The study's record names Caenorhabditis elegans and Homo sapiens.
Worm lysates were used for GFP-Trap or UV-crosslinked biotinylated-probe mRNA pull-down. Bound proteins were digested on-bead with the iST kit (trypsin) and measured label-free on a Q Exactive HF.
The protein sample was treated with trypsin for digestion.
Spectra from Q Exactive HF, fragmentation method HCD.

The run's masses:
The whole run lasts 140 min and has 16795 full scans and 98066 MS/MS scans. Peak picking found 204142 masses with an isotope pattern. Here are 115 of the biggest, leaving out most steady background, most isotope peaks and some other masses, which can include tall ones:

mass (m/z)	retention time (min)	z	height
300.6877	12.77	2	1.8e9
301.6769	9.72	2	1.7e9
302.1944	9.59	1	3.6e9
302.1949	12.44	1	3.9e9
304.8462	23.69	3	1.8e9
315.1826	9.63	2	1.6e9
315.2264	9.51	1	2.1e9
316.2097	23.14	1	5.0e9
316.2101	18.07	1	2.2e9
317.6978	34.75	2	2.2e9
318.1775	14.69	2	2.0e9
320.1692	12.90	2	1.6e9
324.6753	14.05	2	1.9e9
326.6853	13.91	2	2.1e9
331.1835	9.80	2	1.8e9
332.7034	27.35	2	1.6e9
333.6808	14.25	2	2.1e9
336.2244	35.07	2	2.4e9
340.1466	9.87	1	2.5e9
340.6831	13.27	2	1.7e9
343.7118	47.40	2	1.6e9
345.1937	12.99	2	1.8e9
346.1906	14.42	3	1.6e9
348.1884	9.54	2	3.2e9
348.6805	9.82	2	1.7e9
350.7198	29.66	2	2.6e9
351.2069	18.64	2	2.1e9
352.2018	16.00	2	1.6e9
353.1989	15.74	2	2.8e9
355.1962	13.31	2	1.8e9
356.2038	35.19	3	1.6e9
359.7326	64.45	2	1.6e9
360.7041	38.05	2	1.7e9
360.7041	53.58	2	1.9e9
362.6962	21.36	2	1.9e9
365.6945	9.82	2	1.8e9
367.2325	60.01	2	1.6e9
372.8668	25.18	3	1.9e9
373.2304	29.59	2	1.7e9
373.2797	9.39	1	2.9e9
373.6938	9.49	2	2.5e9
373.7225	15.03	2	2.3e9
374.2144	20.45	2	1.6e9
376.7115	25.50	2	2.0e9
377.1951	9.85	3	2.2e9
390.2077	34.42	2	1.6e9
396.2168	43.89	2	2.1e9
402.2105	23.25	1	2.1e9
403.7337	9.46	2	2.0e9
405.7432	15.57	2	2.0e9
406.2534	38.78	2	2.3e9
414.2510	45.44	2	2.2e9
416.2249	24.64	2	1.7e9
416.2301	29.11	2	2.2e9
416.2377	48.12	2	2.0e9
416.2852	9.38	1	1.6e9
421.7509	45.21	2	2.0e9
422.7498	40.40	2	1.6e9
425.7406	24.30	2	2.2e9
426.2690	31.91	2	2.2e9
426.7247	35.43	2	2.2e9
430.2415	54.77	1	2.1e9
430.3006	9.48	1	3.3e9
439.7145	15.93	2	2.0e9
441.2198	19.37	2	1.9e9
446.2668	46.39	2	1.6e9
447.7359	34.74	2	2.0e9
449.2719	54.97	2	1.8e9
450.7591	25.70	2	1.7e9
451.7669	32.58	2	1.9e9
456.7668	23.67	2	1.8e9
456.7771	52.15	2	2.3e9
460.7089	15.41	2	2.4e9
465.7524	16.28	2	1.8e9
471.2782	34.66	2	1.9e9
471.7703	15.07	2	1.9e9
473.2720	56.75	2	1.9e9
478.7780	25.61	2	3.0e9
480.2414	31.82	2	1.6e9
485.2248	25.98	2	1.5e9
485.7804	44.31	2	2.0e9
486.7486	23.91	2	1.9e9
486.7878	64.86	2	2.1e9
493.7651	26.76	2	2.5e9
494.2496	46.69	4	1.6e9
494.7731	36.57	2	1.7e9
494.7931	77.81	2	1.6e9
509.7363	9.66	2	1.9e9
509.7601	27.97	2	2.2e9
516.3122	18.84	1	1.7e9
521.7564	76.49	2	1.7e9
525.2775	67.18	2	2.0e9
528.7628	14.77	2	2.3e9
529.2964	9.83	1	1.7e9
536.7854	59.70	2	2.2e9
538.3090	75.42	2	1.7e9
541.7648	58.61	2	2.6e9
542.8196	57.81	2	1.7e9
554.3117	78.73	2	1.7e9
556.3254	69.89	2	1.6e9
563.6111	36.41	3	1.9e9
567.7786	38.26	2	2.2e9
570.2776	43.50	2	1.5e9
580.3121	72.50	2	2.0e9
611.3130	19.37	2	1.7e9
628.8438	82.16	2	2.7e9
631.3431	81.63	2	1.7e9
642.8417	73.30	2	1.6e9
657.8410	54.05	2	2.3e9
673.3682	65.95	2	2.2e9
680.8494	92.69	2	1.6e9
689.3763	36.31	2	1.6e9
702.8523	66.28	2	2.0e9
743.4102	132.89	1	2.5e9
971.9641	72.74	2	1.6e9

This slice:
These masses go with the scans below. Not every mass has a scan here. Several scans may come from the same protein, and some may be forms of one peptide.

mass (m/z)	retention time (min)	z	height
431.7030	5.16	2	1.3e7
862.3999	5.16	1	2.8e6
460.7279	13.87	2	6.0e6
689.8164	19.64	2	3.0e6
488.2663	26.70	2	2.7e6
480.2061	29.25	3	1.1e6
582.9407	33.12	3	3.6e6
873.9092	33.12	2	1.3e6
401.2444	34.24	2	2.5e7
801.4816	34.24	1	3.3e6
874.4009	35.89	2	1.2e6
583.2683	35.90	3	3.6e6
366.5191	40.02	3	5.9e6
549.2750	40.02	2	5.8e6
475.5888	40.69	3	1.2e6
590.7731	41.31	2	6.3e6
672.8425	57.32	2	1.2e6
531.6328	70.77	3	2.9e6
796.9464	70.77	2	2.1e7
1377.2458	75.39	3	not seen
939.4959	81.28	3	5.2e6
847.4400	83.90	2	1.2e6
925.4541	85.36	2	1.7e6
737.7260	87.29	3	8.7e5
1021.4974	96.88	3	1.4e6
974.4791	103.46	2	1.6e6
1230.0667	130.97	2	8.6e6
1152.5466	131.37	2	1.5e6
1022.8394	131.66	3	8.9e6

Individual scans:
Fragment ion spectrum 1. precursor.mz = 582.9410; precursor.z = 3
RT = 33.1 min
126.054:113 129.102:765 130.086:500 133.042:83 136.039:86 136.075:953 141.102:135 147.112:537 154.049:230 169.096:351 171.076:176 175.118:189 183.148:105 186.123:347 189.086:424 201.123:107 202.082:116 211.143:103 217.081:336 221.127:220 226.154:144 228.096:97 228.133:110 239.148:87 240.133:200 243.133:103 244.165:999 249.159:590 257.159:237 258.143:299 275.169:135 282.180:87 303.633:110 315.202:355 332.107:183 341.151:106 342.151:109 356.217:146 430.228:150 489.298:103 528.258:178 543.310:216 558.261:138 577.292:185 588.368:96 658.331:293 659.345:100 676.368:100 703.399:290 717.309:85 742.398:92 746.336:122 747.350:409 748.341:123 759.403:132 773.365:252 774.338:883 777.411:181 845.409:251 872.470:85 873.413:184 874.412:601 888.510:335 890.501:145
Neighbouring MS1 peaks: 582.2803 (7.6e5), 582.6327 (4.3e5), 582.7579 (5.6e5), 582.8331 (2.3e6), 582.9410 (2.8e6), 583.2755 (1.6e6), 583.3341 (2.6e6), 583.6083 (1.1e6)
Ranked matches:
#1 SETRENGVTDDLDAPK - almost certain, 99%
Source protein: ATP-dependent RNA helicase DDX50 (DDX50, Q9BQ39, Homo sapiens)
Annotation: {"129.102": "y1-H2O", "130.086": "y1-NH3", "147.112": "y1", "189.086": "a2", "217.081": "b2", "226.154": "y2-H2O", "240.133": "int. GVT-H2O", "244.165": "y2", "258.143": "int. GVT", "315.202": "y3", "332.107": "int. TDD", "430.228": "y4", "543.310": "y5", "658.331": "y6", "717.309": "b6", "746.336": "a7", "773.365": "y7", "774.338": "b7", "874.412": "y8"}

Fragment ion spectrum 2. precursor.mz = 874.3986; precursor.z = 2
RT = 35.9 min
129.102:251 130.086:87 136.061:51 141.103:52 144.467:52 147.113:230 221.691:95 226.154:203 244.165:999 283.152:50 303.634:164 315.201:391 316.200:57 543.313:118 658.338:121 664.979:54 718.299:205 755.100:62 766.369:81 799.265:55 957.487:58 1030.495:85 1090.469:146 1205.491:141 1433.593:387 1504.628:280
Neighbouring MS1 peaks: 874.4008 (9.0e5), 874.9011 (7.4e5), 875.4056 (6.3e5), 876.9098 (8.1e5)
Compared with scan 1, this peptide measures about 0.98 Da heavier. Recurring here: that scan's y1, y2, y3, y5 and y6. Shifted by that mass: that scan's b6 to 718.299.
Ranked matches:
#1 SETREN(+0.98)GVTDDLDAPK - highly likely, 90%
Source protein: ATP-dependent RNA helicase DDX50 (DDX50, Q9BQ39, Homo sapiens)
Annotation: {"129.102": "y1-H2O", "130.086": "y1-NH3", "147.113": "y1", "226.154": "y2-H2O", "244.165": "y2", "315.201": "y3", "543.313": "y5", "658.338": "y6", "718.299": "b6", "766.369": "y14++", "1030.495": "y10", "1090.469": "b10", "1205.491": "b11", "1433.593": "b13", "1504.628": "b14"}

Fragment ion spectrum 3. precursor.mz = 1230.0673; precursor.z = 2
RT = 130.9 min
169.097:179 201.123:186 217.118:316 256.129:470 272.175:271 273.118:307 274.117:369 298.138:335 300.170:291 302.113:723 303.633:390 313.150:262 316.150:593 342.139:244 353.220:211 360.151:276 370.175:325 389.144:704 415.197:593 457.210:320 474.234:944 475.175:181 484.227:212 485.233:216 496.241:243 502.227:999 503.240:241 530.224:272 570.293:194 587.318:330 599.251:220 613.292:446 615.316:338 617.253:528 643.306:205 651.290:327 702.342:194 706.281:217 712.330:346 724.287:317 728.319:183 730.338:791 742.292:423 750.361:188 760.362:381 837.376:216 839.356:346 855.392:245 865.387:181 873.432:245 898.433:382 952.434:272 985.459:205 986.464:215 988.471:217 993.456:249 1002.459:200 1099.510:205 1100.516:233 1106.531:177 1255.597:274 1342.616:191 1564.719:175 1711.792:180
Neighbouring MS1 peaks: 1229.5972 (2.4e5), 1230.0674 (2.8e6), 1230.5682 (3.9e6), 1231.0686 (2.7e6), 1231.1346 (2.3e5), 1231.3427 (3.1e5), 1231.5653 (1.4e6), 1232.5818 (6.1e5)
Ranked matches:
#1 GFVTM(+15.99)TLESLEEIQDVSC(+57.02)AWK - highly likely, 90%
Source protein: ATP-dependent RNA helicase DDX50 (DDX50, Q9BQ39, Homo sapiens)
Annotation: {"651.290": "y5", "750.361": "y6", "865.387": "y7", "993.456": "y8", "1106.531": "y9", "1564.719": "y13"}

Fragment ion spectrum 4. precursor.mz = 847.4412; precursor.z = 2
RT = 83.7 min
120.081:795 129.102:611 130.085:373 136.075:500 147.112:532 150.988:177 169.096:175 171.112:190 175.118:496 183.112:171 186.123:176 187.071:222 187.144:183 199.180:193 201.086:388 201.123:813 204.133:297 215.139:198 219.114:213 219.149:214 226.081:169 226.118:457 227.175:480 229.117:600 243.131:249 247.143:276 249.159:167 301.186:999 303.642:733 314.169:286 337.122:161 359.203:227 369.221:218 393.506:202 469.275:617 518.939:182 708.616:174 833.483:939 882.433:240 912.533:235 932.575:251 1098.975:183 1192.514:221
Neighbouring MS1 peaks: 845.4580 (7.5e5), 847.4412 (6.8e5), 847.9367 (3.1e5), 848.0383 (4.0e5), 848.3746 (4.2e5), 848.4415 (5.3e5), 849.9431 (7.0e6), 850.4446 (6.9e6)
Ranked matches:
#1 LDLSGEM(+15.99)VPGPLPAPGK - highly likely, 90%
Source protein: Centrosomal protein of 72 kDa (CEP72, Q9P209, Homo sapiens)
Annotation: {"129.102": "y1-H2O", "130.085": "y1-NH3", "147.112": "y1", "186.123": "y2-H2O", "201.123": "a2", "204.133": "y2", "226.118": "int. APG", "229.117": "b2", "301.186": "y3", "469.275": "y5", "833.483": "y9"}

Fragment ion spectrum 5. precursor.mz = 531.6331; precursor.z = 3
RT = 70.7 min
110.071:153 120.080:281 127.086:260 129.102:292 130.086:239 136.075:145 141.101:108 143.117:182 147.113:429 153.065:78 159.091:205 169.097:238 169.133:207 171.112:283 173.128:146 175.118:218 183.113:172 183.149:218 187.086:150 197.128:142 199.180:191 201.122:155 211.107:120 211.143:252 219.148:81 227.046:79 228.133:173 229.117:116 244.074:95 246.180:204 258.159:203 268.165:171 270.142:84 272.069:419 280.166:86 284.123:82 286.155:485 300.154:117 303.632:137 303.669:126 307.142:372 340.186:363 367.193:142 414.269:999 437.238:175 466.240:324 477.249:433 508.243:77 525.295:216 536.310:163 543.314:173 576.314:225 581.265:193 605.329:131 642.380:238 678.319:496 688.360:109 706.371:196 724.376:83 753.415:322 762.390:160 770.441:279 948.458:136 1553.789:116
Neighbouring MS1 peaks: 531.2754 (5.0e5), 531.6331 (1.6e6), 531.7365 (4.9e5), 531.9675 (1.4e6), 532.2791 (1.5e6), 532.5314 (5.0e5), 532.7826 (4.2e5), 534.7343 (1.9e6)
Ranked matches:
#1 PLEPVSTVQVEPAVK - almost certain, 99%
Source protein: Protein PRRC2C (PRRC2C, Q9Y520, Homo sapiens)
Annotation: {"129.102": "y1-H2O", "130.086": "y1-NH3", "147.113": "y1", "183.149": "a2", "211.143": "b2", "246.180": "y2", "268.165": "int. PAV", "340.186": "b3", "414.269": "y4", "437.238": "b4", "536.310": "b5", "543.314": "y5", "605.329": "b6-H2O", "642.380": "y6", "706.371": "b7-H2O", "753.415": "y7-NH3", "770.441": "y7"}

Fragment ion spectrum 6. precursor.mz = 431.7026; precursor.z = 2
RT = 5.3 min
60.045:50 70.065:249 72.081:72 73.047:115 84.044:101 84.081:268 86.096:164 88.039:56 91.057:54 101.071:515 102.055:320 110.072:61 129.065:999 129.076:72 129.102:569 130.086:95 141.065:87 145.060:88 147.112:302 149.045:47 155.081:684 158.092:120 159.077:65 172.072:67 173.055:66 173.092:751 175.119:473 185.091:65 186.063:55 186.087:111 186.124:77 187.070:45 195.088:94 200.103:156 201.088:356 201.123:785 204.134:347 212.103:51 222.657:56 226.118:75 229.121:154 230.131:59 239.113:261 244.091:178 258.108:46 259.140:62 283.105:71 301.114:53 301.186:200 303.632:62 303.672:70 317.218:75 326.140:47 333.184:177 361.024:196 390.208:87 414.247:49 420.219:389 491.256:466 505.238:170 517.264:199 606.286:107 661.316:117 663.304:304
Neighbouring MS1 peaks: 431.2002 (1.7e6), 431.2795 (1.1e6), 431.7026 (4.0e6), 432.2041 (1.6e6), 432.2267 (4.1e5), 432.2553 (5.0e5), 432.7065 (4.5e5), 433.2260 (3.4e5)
Ranked matches:
#1 AGAGDASGTR - almost certain, 99%
Source protein: Very-long-chain (3R)-3-hydroxyacyl-CoA dehydratase 2 (HACD2, Q6Y1H2, Homo sapiens)
Annotation: {"60.045": "imm. S", "88.039": "imm. D", "101.071": "a2", "129.065": "b2", "158.092": "y1-NH3", "175.119": "y1", "186.087": "int. GAG", "200.103": "b3", "239.113": "b4-H2O", "244.091": "int. AGD", "259.140": "y2-NH3", "301.114": "int. GAGD", "333.184": "y3", "420.219": "y4", "491.256": "y5", "606.286": "y6", "663.304": "y7"}

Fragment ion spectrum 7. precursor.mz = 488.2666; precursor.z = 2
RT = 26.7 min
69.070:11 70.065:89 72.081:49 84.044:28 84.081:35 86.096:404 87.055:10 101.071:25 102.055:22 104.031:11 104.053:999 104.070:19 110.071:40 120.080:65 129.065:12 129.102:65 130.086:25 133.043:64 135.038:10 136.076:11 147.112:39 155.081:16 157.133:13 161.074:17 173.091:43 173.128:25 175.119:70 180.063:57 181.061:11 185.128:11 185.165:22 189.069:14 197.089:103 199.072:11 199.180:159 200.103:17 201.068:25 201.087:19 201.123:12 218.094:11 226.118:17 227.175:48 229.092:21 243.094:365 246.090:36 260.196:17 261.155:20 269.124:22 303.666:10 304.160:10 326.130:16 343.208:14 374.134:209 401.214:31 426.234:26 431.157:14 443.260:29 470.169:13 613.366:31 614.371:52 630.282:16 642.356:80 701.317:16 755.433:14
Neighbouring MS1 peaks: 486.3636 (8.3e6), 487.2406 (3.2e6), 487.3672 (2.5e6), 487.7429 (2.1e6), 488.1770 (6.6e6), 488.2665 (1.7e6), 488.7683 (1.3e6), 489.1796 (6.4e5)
Ranked matches: unassigned

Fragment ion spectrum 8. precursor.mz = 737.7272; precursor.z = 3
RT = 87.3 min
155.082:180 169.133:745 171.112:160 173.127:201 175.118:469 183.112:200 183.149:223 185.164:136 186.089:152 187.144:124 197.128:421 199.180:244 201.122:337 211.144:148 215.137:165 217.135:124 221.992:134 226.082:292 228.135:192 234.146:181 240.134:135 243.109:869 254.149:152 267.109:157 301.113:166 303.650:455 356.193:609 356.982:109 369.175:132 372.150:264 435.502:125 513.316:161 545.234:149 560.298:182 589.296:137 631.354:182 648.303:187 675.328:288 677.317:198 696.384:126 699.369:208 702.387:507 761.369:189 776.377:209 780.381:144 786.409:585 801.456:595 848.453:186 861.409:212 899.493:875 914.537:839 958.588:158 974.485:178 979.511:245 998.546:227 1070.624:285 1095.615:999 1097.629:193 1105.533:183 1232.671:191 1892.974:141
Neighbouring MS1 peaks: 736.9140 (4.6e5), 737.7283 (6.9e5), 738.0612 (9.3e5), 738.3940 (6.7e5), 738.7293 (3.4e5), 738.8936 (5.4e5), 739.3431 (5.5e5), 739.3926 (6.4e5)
Ranked matches:
#1 NQLIHELMHPVLSGELQPR - almost certain, 99%
Source protein: Centriole and centriolar satellite protein OFD1 (OFD1, O75665, Homo sapiens)
Annotation: {"175.118": "y1", "226.082": "b2-NH3", "243.109": "b2", "356.193": "b3", "513.316": "y4", "699.369": "y6", "786.409": "y7", "848.453": "b7", "899.493": "y8", "979.511": "b8", "998.546": "y9", "1095.615": "y10", "1232.671": "y11"}

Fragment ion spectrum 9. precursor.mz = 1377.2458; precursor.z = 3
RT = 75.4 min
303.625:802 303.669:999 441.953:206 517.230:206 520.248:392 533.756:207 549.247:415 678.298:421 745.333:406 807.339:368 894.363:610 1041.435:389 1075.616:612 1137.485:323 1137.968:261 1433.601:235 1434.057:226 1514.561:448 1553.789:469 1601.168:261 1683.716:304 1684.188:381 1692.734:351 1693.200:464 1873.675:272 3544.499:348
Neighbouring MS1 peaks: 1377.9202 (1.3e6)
Ranked matches:
#1 VESSENVPSPTHPPVVIN(+0.98)AADDDEDDDDQFSEEGDETK - more likely than not, 75%
#2 none of these - less likely, 25%
Source protein: Zinc finger CCCH domain-containing protein 11A (ZC3H11A, O75152, Homo sapiens), if the peptide is right
Annotation: {"520.248": "int. PSPTH", "549.247": "y5", "678.298": "y6", "745.333": "b7", "807.339": "y7", "894.363": "y8", "1041.435": "y9", "1433.601": "y26++", "1514.561": "y13", "1601.168": "y29++", "1684.188": "y31-H2O++", "1693.200": "y31++", "1873.675": "y16"}

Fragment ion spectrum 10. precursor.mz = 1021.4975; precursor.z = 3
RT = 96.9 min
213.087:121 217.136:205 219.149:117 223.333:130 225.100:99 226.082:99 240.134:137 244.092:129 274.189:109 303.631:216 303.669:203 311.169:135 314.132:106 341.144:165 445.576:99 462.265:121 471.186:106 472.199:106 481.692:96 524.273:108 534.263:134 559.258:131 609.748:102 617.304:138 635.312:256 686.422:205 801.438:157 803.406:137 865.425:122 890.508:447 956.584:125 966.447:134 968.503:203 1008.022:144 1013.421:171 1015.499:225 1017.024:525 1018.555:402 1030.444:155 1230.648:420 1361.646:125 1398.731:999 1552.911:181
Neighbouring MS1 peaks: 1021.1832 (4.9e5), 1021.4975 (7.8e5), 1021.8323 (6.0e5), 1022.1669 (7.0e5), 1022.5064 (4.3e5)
Ranked matches:
#1 ENLDPSNLM(+15.99)PPPNQTPAPDQPFALSTVR - highly likely, 90%
Source protein: Holocytochrome c-type synthase (HCCS, P53701, Homo sapiens)
Annotation: {"213.087": "int. DP", "226.082": "b2-H2O", "244.092": "b2", "274.189": "y2", "341.144": "int. PDQ", "462.265": "y4", "472.199": "b4", "534.263": "int. PPPNQ", "635.312": "int. PPPNQT", "890.508": "y8", "966.447": "b9-CH4SO", "968.503": "y18++", "1008.022": "y19-H2O++", "1013.421": "b9-NH3", "1015.499": "precursor-H2O+++", "1017.024": "y19++", "1018.555": "y9", "1030.444": "b9", "1230.648": "y11", "1398.731": "y13"}

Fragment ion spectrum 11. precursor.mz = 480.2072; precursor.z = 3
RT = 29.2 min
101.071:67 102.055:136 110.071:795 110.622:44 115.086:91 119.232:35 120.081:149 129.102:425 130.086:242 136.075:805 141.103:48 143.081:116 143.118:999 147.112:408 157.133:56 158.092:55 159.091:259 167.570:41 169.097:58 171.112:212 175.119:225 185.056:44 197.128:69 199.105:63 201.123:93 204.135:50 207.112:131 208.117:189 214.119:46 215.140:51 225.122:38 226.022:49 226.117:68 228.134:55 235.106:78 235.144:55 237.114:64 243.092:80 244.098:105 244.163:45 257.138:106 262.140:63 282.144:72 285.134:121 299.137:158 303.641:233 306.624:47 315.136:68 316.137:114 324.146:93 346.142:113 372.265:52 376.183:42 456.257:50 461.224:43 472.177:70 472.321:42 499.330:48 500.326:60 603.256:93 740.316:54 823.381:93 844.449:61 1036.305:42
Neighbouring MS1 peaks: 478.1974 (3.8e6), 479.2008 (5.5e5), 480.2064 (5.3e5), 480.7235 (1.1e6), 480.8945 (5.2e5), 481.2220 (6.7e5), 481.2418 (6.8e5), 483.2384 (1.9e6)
Ranked matches: no confident match

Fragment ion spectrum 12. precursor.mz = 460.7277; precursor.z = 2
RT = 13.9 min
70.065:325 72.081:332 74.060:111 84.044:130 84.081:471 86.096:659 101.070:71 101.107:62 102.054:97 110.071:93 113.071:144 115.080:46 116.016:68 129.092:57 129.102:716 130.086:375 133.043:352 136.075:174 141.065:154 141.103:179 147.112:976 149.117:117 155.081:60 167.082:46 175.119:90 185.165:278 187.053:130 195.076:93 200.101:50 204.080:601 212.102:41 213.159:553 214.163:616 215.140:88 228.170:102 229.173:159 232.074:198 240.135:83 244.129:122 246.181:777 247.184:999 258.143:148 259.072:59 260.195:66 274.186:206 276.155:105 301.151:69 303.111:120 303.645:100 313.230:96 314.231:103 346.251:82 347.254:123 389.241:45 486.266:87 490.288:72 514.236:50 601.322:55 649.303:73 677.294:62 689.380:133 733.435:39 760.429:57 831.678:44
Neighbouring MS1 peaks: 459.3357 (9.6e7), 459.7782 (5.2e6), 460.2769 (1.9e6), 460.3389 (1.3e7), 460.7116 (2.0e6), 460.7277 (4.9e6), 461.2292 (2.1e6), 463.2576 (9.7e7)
Ranked matches:
#1 C(+57.02)AAQTLEK - almost certain, 99%
Source protein: Zinc finger CCCH domain-containing protein 11A (ZC3H11A, O75152, Homo sapiens)
Annotation: {"74.060": "imm. T", "84.044": "imm. E-H2O", "84.081": "imm. K-NH3", "86.096": "imm. L/I", "101.070": "imm. Q", "101.107": "imm. K", "102.054": "imm. E", "129.102": "y1-H2O", "130.086": "y1-NH3", "133.043": "a1", "147.112": "y1", "204.080": "a2", "232.074": "b2", "258.143": "y2-H2O", "276.155": "y2", "301.151": "int. AQT", "303.111": "b3", "389.241": "y3", "490.288": "y4", "601.322": "y5-NH3", "689.380": "y6"}

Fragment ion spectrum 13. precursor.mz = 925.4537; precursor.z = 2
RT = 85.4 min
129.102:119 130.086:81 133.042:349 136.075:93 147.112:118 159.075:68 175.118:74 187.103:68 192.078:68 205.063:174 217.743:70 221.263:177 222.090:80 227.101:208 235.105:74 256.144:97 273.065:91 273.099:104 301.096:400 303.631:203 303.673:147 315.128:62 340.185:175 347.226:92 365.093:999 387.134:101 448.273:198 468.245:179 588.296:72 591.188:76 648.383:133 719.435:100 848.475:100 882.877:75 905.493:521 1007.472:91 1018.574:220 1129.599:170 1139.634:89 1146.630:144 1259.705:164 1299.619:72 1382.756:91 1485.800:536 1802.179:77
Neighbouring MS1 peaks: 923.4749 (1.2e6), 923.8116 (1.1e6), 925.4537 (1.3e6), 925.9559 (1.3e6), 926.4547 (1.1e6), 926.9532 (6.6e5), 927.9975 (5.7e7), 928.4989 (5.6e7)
Ranked matches:
#1 M(+15.99)GC(+57.02)PELQIGEASITSLK - almost certain, 99%
Source protein: Transmembrane protein 209 (TMEM209, Q96SK2, Homo sapiens)
Annotation: {"129.102": "y1-H2O", "130.086": "y1-NH3", "133.042": "imm. C(cam)", "147.112": "y1", "159.075": "int. AS", "205.063": "b2", "227.101": "int. PE", "301.096": "b3-CH4SO", "340.185": "int. PEL", "347.226": "y3", "365.093": "b3", "387.134": "int. C(+57.02)PE", "448.273": "y4", "468.245": "int. PELQ", "591.188": "b5", "648.383": "y6", "719.435": "y7", "848.475": "y8", "905.493": "y9", "1018.574": "y10", "1129.599": "y11-NH3", "1146.630": "y11", "1259.705": "y12", "1485.800": "y14"}

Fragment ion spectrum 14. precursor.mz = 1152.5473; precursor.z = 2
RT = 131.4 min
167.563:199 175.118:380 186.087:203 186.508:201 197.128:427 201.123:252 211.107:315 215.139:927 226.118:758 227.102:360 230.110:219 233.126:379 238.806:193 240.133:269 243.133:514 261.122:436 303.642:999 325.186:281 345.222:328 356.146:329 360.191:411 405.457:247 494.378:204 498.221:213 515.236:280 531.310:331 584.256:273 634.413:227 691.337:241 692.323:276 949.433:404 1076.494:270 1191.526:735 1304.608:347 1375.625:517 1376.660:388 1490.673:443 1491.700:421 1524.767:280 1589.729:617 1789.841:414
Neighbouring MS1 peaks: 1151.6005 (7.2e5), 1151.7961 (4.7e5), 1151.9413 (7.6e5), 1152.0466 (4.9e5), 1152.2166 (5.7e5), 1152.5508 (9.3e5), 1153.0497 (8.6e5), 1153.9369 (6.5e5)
Ranked matches:
#1 ESLNASIVDAIN(+0.98)QAADC(+57.02)WGIR - highly likely, 90%
Source protein: Stomatin-like protein 2, mitochondrial (STOML2, Q9UJZ1, Homo sapiens)
Annotation: {"175.118": "y1", "345.222": "y3", "498.221": "b5-NH3", "515.236": "b5", "531.310": "y4", "584.256": "b6-H2O", "691.337": "y5", "1076.494": "y9", "1191.526": "y10", "1304.608": "y11", "1375.625": "y12", "1490.673": "y13", "1589.729": "y14", "1789.841": "y16"}

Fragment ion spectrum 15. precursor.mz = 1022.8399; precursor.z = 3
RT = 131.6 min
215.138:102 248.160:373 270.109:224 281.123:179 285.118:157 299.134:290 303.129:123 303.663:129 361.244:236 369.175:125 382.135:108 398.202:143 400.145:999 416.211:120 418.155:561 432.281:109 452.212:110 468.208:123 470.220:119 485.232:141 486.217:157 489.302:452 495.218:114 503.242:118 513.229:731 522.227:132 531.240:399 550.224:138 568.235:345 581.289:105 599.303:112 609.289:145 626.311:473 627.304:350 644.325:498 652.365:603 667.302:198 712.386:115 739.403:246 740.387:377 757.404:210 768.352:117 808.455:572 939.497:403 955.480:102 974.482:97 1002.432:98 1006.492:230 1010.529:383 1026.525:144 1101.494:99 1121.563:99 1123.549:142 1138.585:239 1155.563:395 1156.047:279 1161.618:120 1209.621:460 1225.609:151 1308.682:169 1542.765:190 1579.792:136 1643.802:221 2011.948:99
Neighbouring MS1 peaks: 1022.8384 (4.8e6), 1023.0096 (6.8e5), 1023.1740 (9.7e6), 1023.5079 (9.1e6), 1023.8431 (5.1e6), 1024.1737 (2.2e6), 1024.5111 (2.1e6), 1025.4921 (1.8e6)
Ranked matches:
#1 DSNTILLPSNPGDVTSM(+15.99)VAQAMGVYGALTK - almost certain, 99%
Source protein: Stomatin-like protein 2, mitochondrial (STOML2, Q9UJZ1, Homo sapiens)
Annotation: {"215.138": "int. TI", "248.160": "y2", "270.109": "int. PGD", "281.123": "int. PSN-H2O", "285.118": "int. SNT-H2O", "299.134": "int. PSN", "303.129": "int. SNT", "361.244": "y3", "369.175": "int. PGDV", "400.145": "b4-H2O", "416.211": "int. SNTI", "418.155": "b4", "432.281": "y4", "470.220": "int. PGDVT", "489.302": "y5", "503.242": "a5", "513.229": "b5-H2O", "531.240": "b5", "568.235": "int. PSNPGD", "626.311": "b6-H2O", "627.304": "b6-NH3", "644.325": "b6", "652.365": "y6", "739.403": "b7-H2O", "740.387": "b7-NH3", "757.404": "b7", "808.455": "y8", "939.497": "y9", "1006.492": "y20++", "1010.529": "y10", "1121.563": "y11-NH3", "1138.585": "y11", "1155.563": "y23++", "1209.621": "b12", "1308.682": "y13", "1542.765": "y15", "1643.802": "y16"}

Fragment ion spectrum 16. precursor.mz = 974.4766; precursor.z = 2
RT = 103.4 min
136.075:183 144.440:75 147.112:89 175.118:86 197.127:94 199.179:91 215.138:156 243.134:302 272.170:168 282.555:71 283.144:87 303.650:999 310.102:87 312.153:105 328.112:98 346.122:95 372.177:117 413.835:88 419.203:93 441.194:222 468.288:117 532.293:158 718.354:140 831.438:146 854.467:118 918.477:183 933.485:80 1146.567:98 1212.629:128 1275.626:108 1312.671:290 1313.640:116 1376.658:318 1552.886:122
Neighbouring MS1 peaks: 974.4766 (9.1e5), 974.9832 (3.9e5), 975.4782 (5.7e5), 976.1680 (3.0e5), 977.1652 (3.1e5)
Ranked matches:
#1 IEESITEDLSLADLM(+15.99)PR - almost certain, 99%
Source protein: Exosome RNA helicase MTR4 (MTREX, P42285, Homo sapiens)
Annotation: {"175.118": "y1", "215.138": "a2", "243.134": "b2", "272.170": "y2", "328.112": "int. EES-H2O", "346.122": "int. EES", "372.177": "b3", "419.203": "y3", "441.194": "b4-H2O", "532.293": "y4", "718.354": "y6", "831.438": "y7", "854.467": "y8-CH4SO", "918.477": "y8", "1146.567": "y10", "1275.626": "y11", "1312.671": "y12-CH4SO", "1376.658": "y12"}

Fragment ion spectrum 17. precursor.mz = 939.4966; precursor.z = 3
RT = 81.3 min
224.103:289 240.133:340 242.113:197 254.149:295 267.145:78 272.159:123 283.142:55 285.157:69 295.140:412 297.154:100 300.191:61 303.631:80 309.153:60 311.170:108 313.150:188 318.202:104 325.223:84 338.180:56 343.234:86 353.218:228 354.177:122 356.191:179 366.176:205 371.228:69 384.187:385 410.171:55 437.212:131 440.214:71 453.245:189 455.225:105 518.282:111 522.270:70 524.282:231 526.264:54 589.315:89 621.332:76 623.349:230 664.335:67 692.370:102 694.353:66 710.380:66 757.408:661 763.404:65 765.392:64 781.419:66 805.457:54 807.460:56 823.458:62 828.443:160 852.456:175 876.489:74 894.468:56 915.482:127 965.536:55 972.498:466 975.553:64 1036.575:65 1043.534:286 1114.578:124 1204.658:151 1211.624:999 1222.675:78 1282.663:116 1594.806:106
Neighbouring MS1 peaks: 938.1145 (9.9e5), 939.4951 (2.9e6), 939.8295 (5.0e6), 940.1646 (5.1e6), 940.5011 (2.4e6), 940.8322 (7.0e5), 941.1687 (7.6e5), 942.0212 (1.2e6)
Ranked matches:
#1 AFGSGIDIKPGTPPIAGRSTTPTSSPFR picked at isotope +1 - about even, 45%
#2 none of these - about even, 55%
Source protein: Protein PRRC2C (PRRC2C, Q9Y520, Homo sapiens), if the peptide is right
Annotation: {"297.154": "y5++", "522.270": "b11++", "621.332": "b13++", "694.353": "y6", "781.419": "b17-H2O++", "915.482": "y18++", "1043.534": "b11"}

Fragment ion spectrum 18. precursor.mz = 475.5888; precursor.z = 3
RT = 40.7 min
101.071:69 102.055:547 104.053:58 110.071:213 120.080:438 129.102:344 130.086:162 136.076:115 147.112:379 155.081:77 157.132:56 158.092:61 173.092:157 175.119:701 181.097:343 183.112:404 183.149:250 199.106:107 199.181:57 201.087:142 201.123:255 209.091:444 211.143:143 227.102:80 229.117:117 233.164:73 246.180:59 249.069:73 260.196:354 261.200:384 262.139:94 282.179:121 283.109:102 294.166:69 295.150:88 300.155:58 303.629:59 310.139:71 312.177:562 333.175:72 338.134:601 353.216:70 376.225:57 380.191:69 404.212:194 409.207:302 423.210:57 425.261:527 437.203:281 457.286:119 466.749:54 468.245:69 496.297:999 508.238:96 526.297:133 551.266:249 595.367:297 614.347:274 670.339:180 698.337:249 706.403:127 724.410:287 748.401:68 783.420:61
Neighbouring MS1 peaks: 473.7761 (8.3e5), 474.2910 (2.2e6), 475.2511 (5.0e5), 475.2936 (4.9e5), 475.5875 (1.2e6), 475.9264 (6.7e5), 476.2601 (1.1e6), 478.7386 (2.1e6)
Ranked matches:
#1 RHEQFIPIAADK - highly likely, 90%
Source protein: Protein PRRC2C (PRRC2C, Q9Y520, Homo sapiens)
Annotation: {"101.071": "imm. Q", "102.055": "imm. E", "110.071": "imm. H", "120.080": "imm. F", "129.102": "y1-H2O", "130.086": "y1-NH3", "147.112": "y1", "262.139": "y2", "294.166": "b2", "333.175": "y3", "404.212": "y4", "423.210": "b3", "551.266": "b4", "614.347": "y6", "670.339": "a5", "698.337": "b5"}

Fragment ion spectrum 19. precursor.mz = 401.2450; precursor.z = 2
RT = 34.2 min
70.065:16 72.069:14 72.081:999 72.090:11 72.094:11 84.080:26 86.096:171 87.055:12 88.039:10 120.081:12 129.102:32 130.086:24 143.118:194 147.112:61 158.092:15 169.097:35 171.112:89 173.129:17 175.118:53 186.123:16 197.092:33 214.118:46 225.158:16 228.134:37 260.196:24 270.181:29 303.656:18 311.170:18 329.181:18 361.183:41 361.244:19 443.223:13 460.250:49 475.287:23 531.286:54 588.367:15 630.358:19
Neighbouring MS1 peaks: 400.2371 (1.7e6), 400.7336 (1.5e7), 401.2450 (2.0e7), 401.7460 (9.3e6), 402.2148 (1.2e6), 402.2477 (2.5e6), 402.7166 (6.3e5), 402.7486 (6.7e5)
Ranked matches:
#1 VNLNTIK - almost certain, 98%
Source protein: Suppressor of SWI4 1 homolog (PPAN, Q9NQ55, Homo sapiens)
Annotation: {"72.081": "imm. V", "84.080": "imm. K-NH3", "86.096": "imm. L/I", "87.055": "imm. N", "129.102": "y1-H2O", "130.086": "y1-NH3", "147.112": "y1", "186.123": "a2", "197.092": "b2-NH3", "214.118": "b2", "228.134": "int. NL", "260.196": "y2", "311.170": "int. LNT-H2O", "329.181": "int. LNT", "361.244": "y3", "443.223": "int. NLNT", "475.287": "y4", "588.367": "y5"}

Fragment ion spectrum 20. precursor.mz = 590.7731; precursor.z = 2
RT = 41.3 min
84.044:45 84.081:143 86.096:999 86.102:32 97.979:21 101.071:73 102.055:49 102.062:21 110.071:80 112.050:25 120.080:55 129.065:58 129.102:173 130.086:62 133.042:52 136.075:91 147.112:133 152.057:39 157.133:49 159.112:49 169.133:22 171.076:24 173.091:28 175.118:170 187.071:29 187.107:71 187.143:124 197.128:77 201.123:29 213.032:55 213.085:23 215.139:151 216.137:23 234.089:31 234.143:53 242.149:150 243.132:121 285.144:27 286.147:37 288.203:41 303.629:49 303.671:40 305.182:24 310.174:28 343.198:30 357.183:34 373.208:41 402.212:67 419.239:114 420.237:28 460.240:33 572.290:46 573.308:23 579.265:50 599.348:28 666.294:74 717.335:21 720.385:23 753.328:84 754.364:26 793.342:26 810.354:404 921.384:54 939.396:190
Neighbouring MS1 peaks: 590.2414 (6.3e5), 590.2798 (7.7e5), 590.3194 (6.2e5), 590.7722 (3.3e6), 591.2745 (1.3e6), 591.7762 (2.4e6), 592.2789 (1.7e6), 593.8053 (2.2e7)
Ranked matches:
#1 GALEGSSC(+57.02)PFR - almost certain, 99%
Source protein: Heme oxygenase 2 (HMOX2, P30519, Homo sapiens)
Annotation: {"84.044": "imm. E-H2O", "86.096": "imm. L/I", "101.071": "a2", "102.055": "imm. E", "120.080": "imm. F", "129.065": "b2", "133.042": "imm. C(cam)", "175.118": "y1", "187.071": "int. EG", "215.139": "int. LE-CO", "242.149": "b3", "243.132": "int. LE", "402.212": "y3-NH3", "419.239": "y3", "579.265": "y4", "666.294": "y5", "753.328": "y6", "810.354": "y7", "921.384": "y8-H2O", "939.396": "y8"}

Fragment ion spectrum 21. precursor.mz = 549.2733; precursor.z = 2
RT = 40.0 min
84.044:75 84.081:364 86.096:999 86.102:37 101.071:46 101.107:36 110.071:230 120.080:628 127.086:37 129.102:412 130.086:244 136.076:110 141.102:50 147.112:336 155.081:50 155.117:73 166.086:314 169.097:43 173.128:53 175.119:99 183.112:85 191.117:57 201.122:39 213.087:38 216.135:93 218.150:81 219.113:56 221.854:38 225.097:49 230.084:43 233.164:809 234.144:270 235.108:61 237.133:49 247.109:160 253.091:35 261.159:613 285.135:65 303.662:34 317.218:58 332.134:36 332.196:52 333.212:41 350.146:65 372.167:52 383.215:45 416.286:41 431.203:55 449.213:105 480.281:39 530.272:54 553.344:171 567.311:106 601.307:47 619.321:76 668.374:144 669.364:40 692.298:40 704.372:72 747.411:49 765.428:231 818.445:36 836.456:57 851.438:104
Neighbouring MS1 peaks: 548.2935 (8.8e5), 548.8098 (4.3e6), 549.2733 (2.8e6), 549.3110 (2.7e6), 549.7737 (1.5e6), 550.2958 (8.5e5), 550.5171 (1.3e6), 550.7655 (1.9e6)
Ranked matches:
#1 VM(+15.99)FHSFVSK - almost certain, 99%
Source protein: Suppressor of SWI4 1 homolog (PPAN, Q9NQ55, Homo sapiens)
Annotation: {"84.081": "imm. K-NH3", "101.107": "imm. K", "110.071": "imm. H", "120.080": "imm. F", "129.102": "y1-H2O", "130.086": "y1-NH3", "147.112": "y1", "183.112": "b2-CH4SO", "216.135": "y2-H2O", "219.113": "a2", "234.144": "y2", "247.109": "b2", "333.212": "y3", "372.167": "int. FHS", "480.281": "y4", "567.311": "y5", "704.372": "y6", "851.438": "y7"}

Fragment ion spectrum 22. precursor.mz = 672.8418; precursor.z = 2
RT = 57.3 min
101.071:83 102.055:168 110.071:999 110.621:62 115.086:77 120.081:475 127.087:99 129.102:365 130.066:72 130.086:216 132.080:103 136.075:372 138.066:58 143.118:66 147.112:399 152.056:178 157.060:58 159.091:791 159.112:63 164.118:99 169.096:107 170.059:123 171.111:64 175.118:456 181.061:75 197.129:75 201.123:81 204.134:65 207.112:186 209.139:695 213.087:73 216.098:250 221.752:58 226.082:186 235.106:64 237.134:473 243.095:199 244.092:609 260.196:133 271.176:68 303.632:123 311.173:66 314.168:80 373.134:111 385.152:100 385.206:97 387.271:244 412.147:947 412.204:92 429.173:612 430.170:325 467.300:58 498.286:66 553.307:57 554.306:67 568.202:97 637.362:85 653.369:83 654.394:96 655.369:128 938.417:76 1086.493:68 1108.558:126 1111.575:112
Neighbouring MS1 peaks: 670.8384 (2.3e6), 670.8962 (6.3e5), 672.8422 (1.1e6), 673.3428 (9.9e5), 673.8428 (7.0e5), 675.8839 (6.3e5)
Ranked matches:
#1 HVNEEVTEFLK - almost certain, 99%
Source protein: Little elongation complex subunit 2 (ICE2, Q659A1, Homo sapiens)
Annotation: {"102.055": "imm. E", "110.071": "imm. H", "120.081": "imm. F", "129.102": "y1-H2O", "130.086": "y1-NH3", "147.112": "y1", "209.139": "a2", "237.134": "b2", "260.196": "y2", "373.134": "int. NEE", "637.362": "y5", "938.417": "b8", "1108.558": "y9"}

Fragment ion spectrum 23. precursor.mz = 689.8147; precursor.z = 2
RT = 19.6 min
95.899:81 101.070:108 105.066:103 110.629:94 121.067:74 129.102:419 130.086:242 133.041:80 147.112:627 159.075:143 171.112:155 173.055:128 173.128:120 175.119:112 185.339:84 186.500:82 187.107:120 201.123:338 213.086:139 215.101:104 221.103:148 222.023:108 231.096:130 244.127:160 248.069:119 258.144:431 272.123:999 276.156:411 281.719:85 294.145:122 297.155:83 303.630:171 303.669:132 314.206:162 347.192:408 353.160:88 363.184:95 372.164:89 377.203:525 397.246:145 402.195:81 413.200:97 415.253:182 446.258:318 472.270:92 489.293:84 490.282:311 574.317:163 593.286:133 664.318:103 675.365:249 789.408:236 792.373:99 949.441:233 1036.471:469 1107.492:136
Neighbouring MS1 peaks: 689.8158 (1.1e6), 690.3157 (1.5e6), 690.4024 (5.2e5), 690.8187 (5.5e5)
Ranked matches:
#1 GDVASC(+57.02)NTQVAEK - almost certain, 99%
Source protein: Zinc finger CCCH domain-containing protein 11A (ZC3H11A, O75152, Homo sapiens) (or a close relative)
Annotation: {"101.070": "imm. Q", "129.102": "y1-H2O", "130.086": "y1-NH3", "147.112": "y1", "159.075": "int. AS", "171.112": "int. VA", "173.055": "b2", "187.107": "int. DV-CO", "215.101": "int. DV", "244.127": "a3", "248.069": "int. SC(+57.02)", "258.144": "y2-H2O", "272.123": "b3", "276.156": "y2", "347.192": "y3", "446.258": "y4", "574.317": "y5", "675.365": "y6", "789.408": "y7", "949.441": "y8", "1036.471": "y9"}

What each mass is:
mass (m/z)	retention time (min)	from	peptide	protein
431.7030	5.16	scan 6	AGAGDASGTR	HACD2
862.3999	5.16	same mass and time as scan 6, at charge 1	AGAGDASGTR	HACD2
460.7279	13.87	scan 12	C(+57.02)AAQTLEK	ZC3H11A
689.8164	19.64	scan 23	GDVASC(+57.02)NTQVAEK	ZC3H11A (or a close relative)
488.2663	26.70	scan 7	unlabelled	-
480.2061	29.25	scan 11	unlabelled	-
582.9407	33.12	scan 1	SETRENGVTDDLDAPK	DDX50
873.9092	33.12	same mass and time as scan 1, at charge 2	SETRENGVTDDLDAPK	DDX50
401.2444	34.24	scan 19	VNLNTIK	PPAN
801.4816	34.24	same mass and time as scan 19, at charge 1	VNLNTIK	PPAN
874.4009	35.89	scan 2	SETREN(+0.98)GVTDDLDAPK	DDX50
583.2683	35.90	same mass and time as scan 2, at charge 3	SETREN(+0.98)GVTDDLDAPK	DDX50
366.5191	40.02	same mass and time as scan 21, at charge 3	VM(+15.99)FHSFVSK	PPAN
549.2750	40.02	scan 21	VM(+15.99)FHSFVSK	PPAN
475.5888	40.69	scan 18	RHEQFIPIAADK	PRRC2C
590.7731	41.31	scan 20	GALEGSSC(+57.02)PFR	HMOX2
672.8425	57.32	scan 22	HVNEEVTEFLK	ICE2
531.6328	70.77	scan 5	PLEPVSTVQVEPAVK	PRRC2C
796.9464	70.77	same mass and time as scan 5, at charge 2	PLEPVSTVQVEPAVK	PRRC2C
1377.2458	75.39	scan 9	VESSENVPSPTHPPVVIN(+0.98)AADDDEDDDDQFSEEGDETK (uncertain)	ZC3H11A, if the peptide is right
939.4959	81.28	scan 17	AFGSGIDIKPGTPPIAGRSTTPTSSPFR picked at isotope +1 (only a guess)	PRRC2C, if the peptide is right
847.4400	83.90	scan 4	LDLSGEM(+15.99)VPGPLPAPGK	CEP72
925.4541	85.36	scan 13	M(+15.99)GC(+57.02)PELQIGEASITSLK	TMEM209
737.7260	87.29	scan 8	NQLIHELMHPVLSGELQPR	OFD1
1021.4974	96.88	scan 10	ENLDPSNLM(+15.99)PPPNQTPAPDQPFALSTVR	HCCS
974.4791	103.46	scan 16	IEESITEDLSLADLM(+15.99)PR	MTREX
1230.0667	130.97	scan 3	GFVTM(+15.99)TLESLEEIQDVSC(+57.02)AWK	DDX50
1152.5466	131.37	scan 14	ESLNASIVDAIN(+0.98)QAADC(+57.02)WGIR	STOML2
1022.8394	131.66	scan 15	DSNTILLPSNPGDVTSM(+15.99)VAQAMGVYGALTK	STOML2

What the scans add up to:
- Scans 1, 2 and 3: 2 peptides of ATP-dependent RNA helicase DDX50 (DDX50, Q9BQ39, Homo sapiens). These scans cover residues 45-60 and 586-606 of its 737 residues.
- Scans 5 and 18: 2 peptides of Protein PRRC2C (PRRC2C, Q9Y520, Homo sapiens). These scans cover residues 1106-1120 and 1393-1404 of its 2896 residues. Scan 17 may belong here too.
- Scans 12 and 23: 2 peptides of Zinc finger CCCH domain-containing protein 11A (ZC3H11A, O75152, Homo sapiens). These scans cover residues 583-595 and 636-643 of its 810 residues. 1 of the peptides could also come from a close relative. Scan 9 may belong here too.
- Scans 14 and 15: 2 peptides of Stomatin-like protein 2, mitochondrial (STOML2, Q9UJZ1, Homo sapiens). These scans cover residues 151-171 and 292-321 of its 356 residues.
- Scans 19 and 21: 2 peptides of Suppressor of SWI4 1 homolog (PPAN, Q9NQ55, Homo sapiens). These scans cover residues 172-178 and 295-303 of its 473 residues.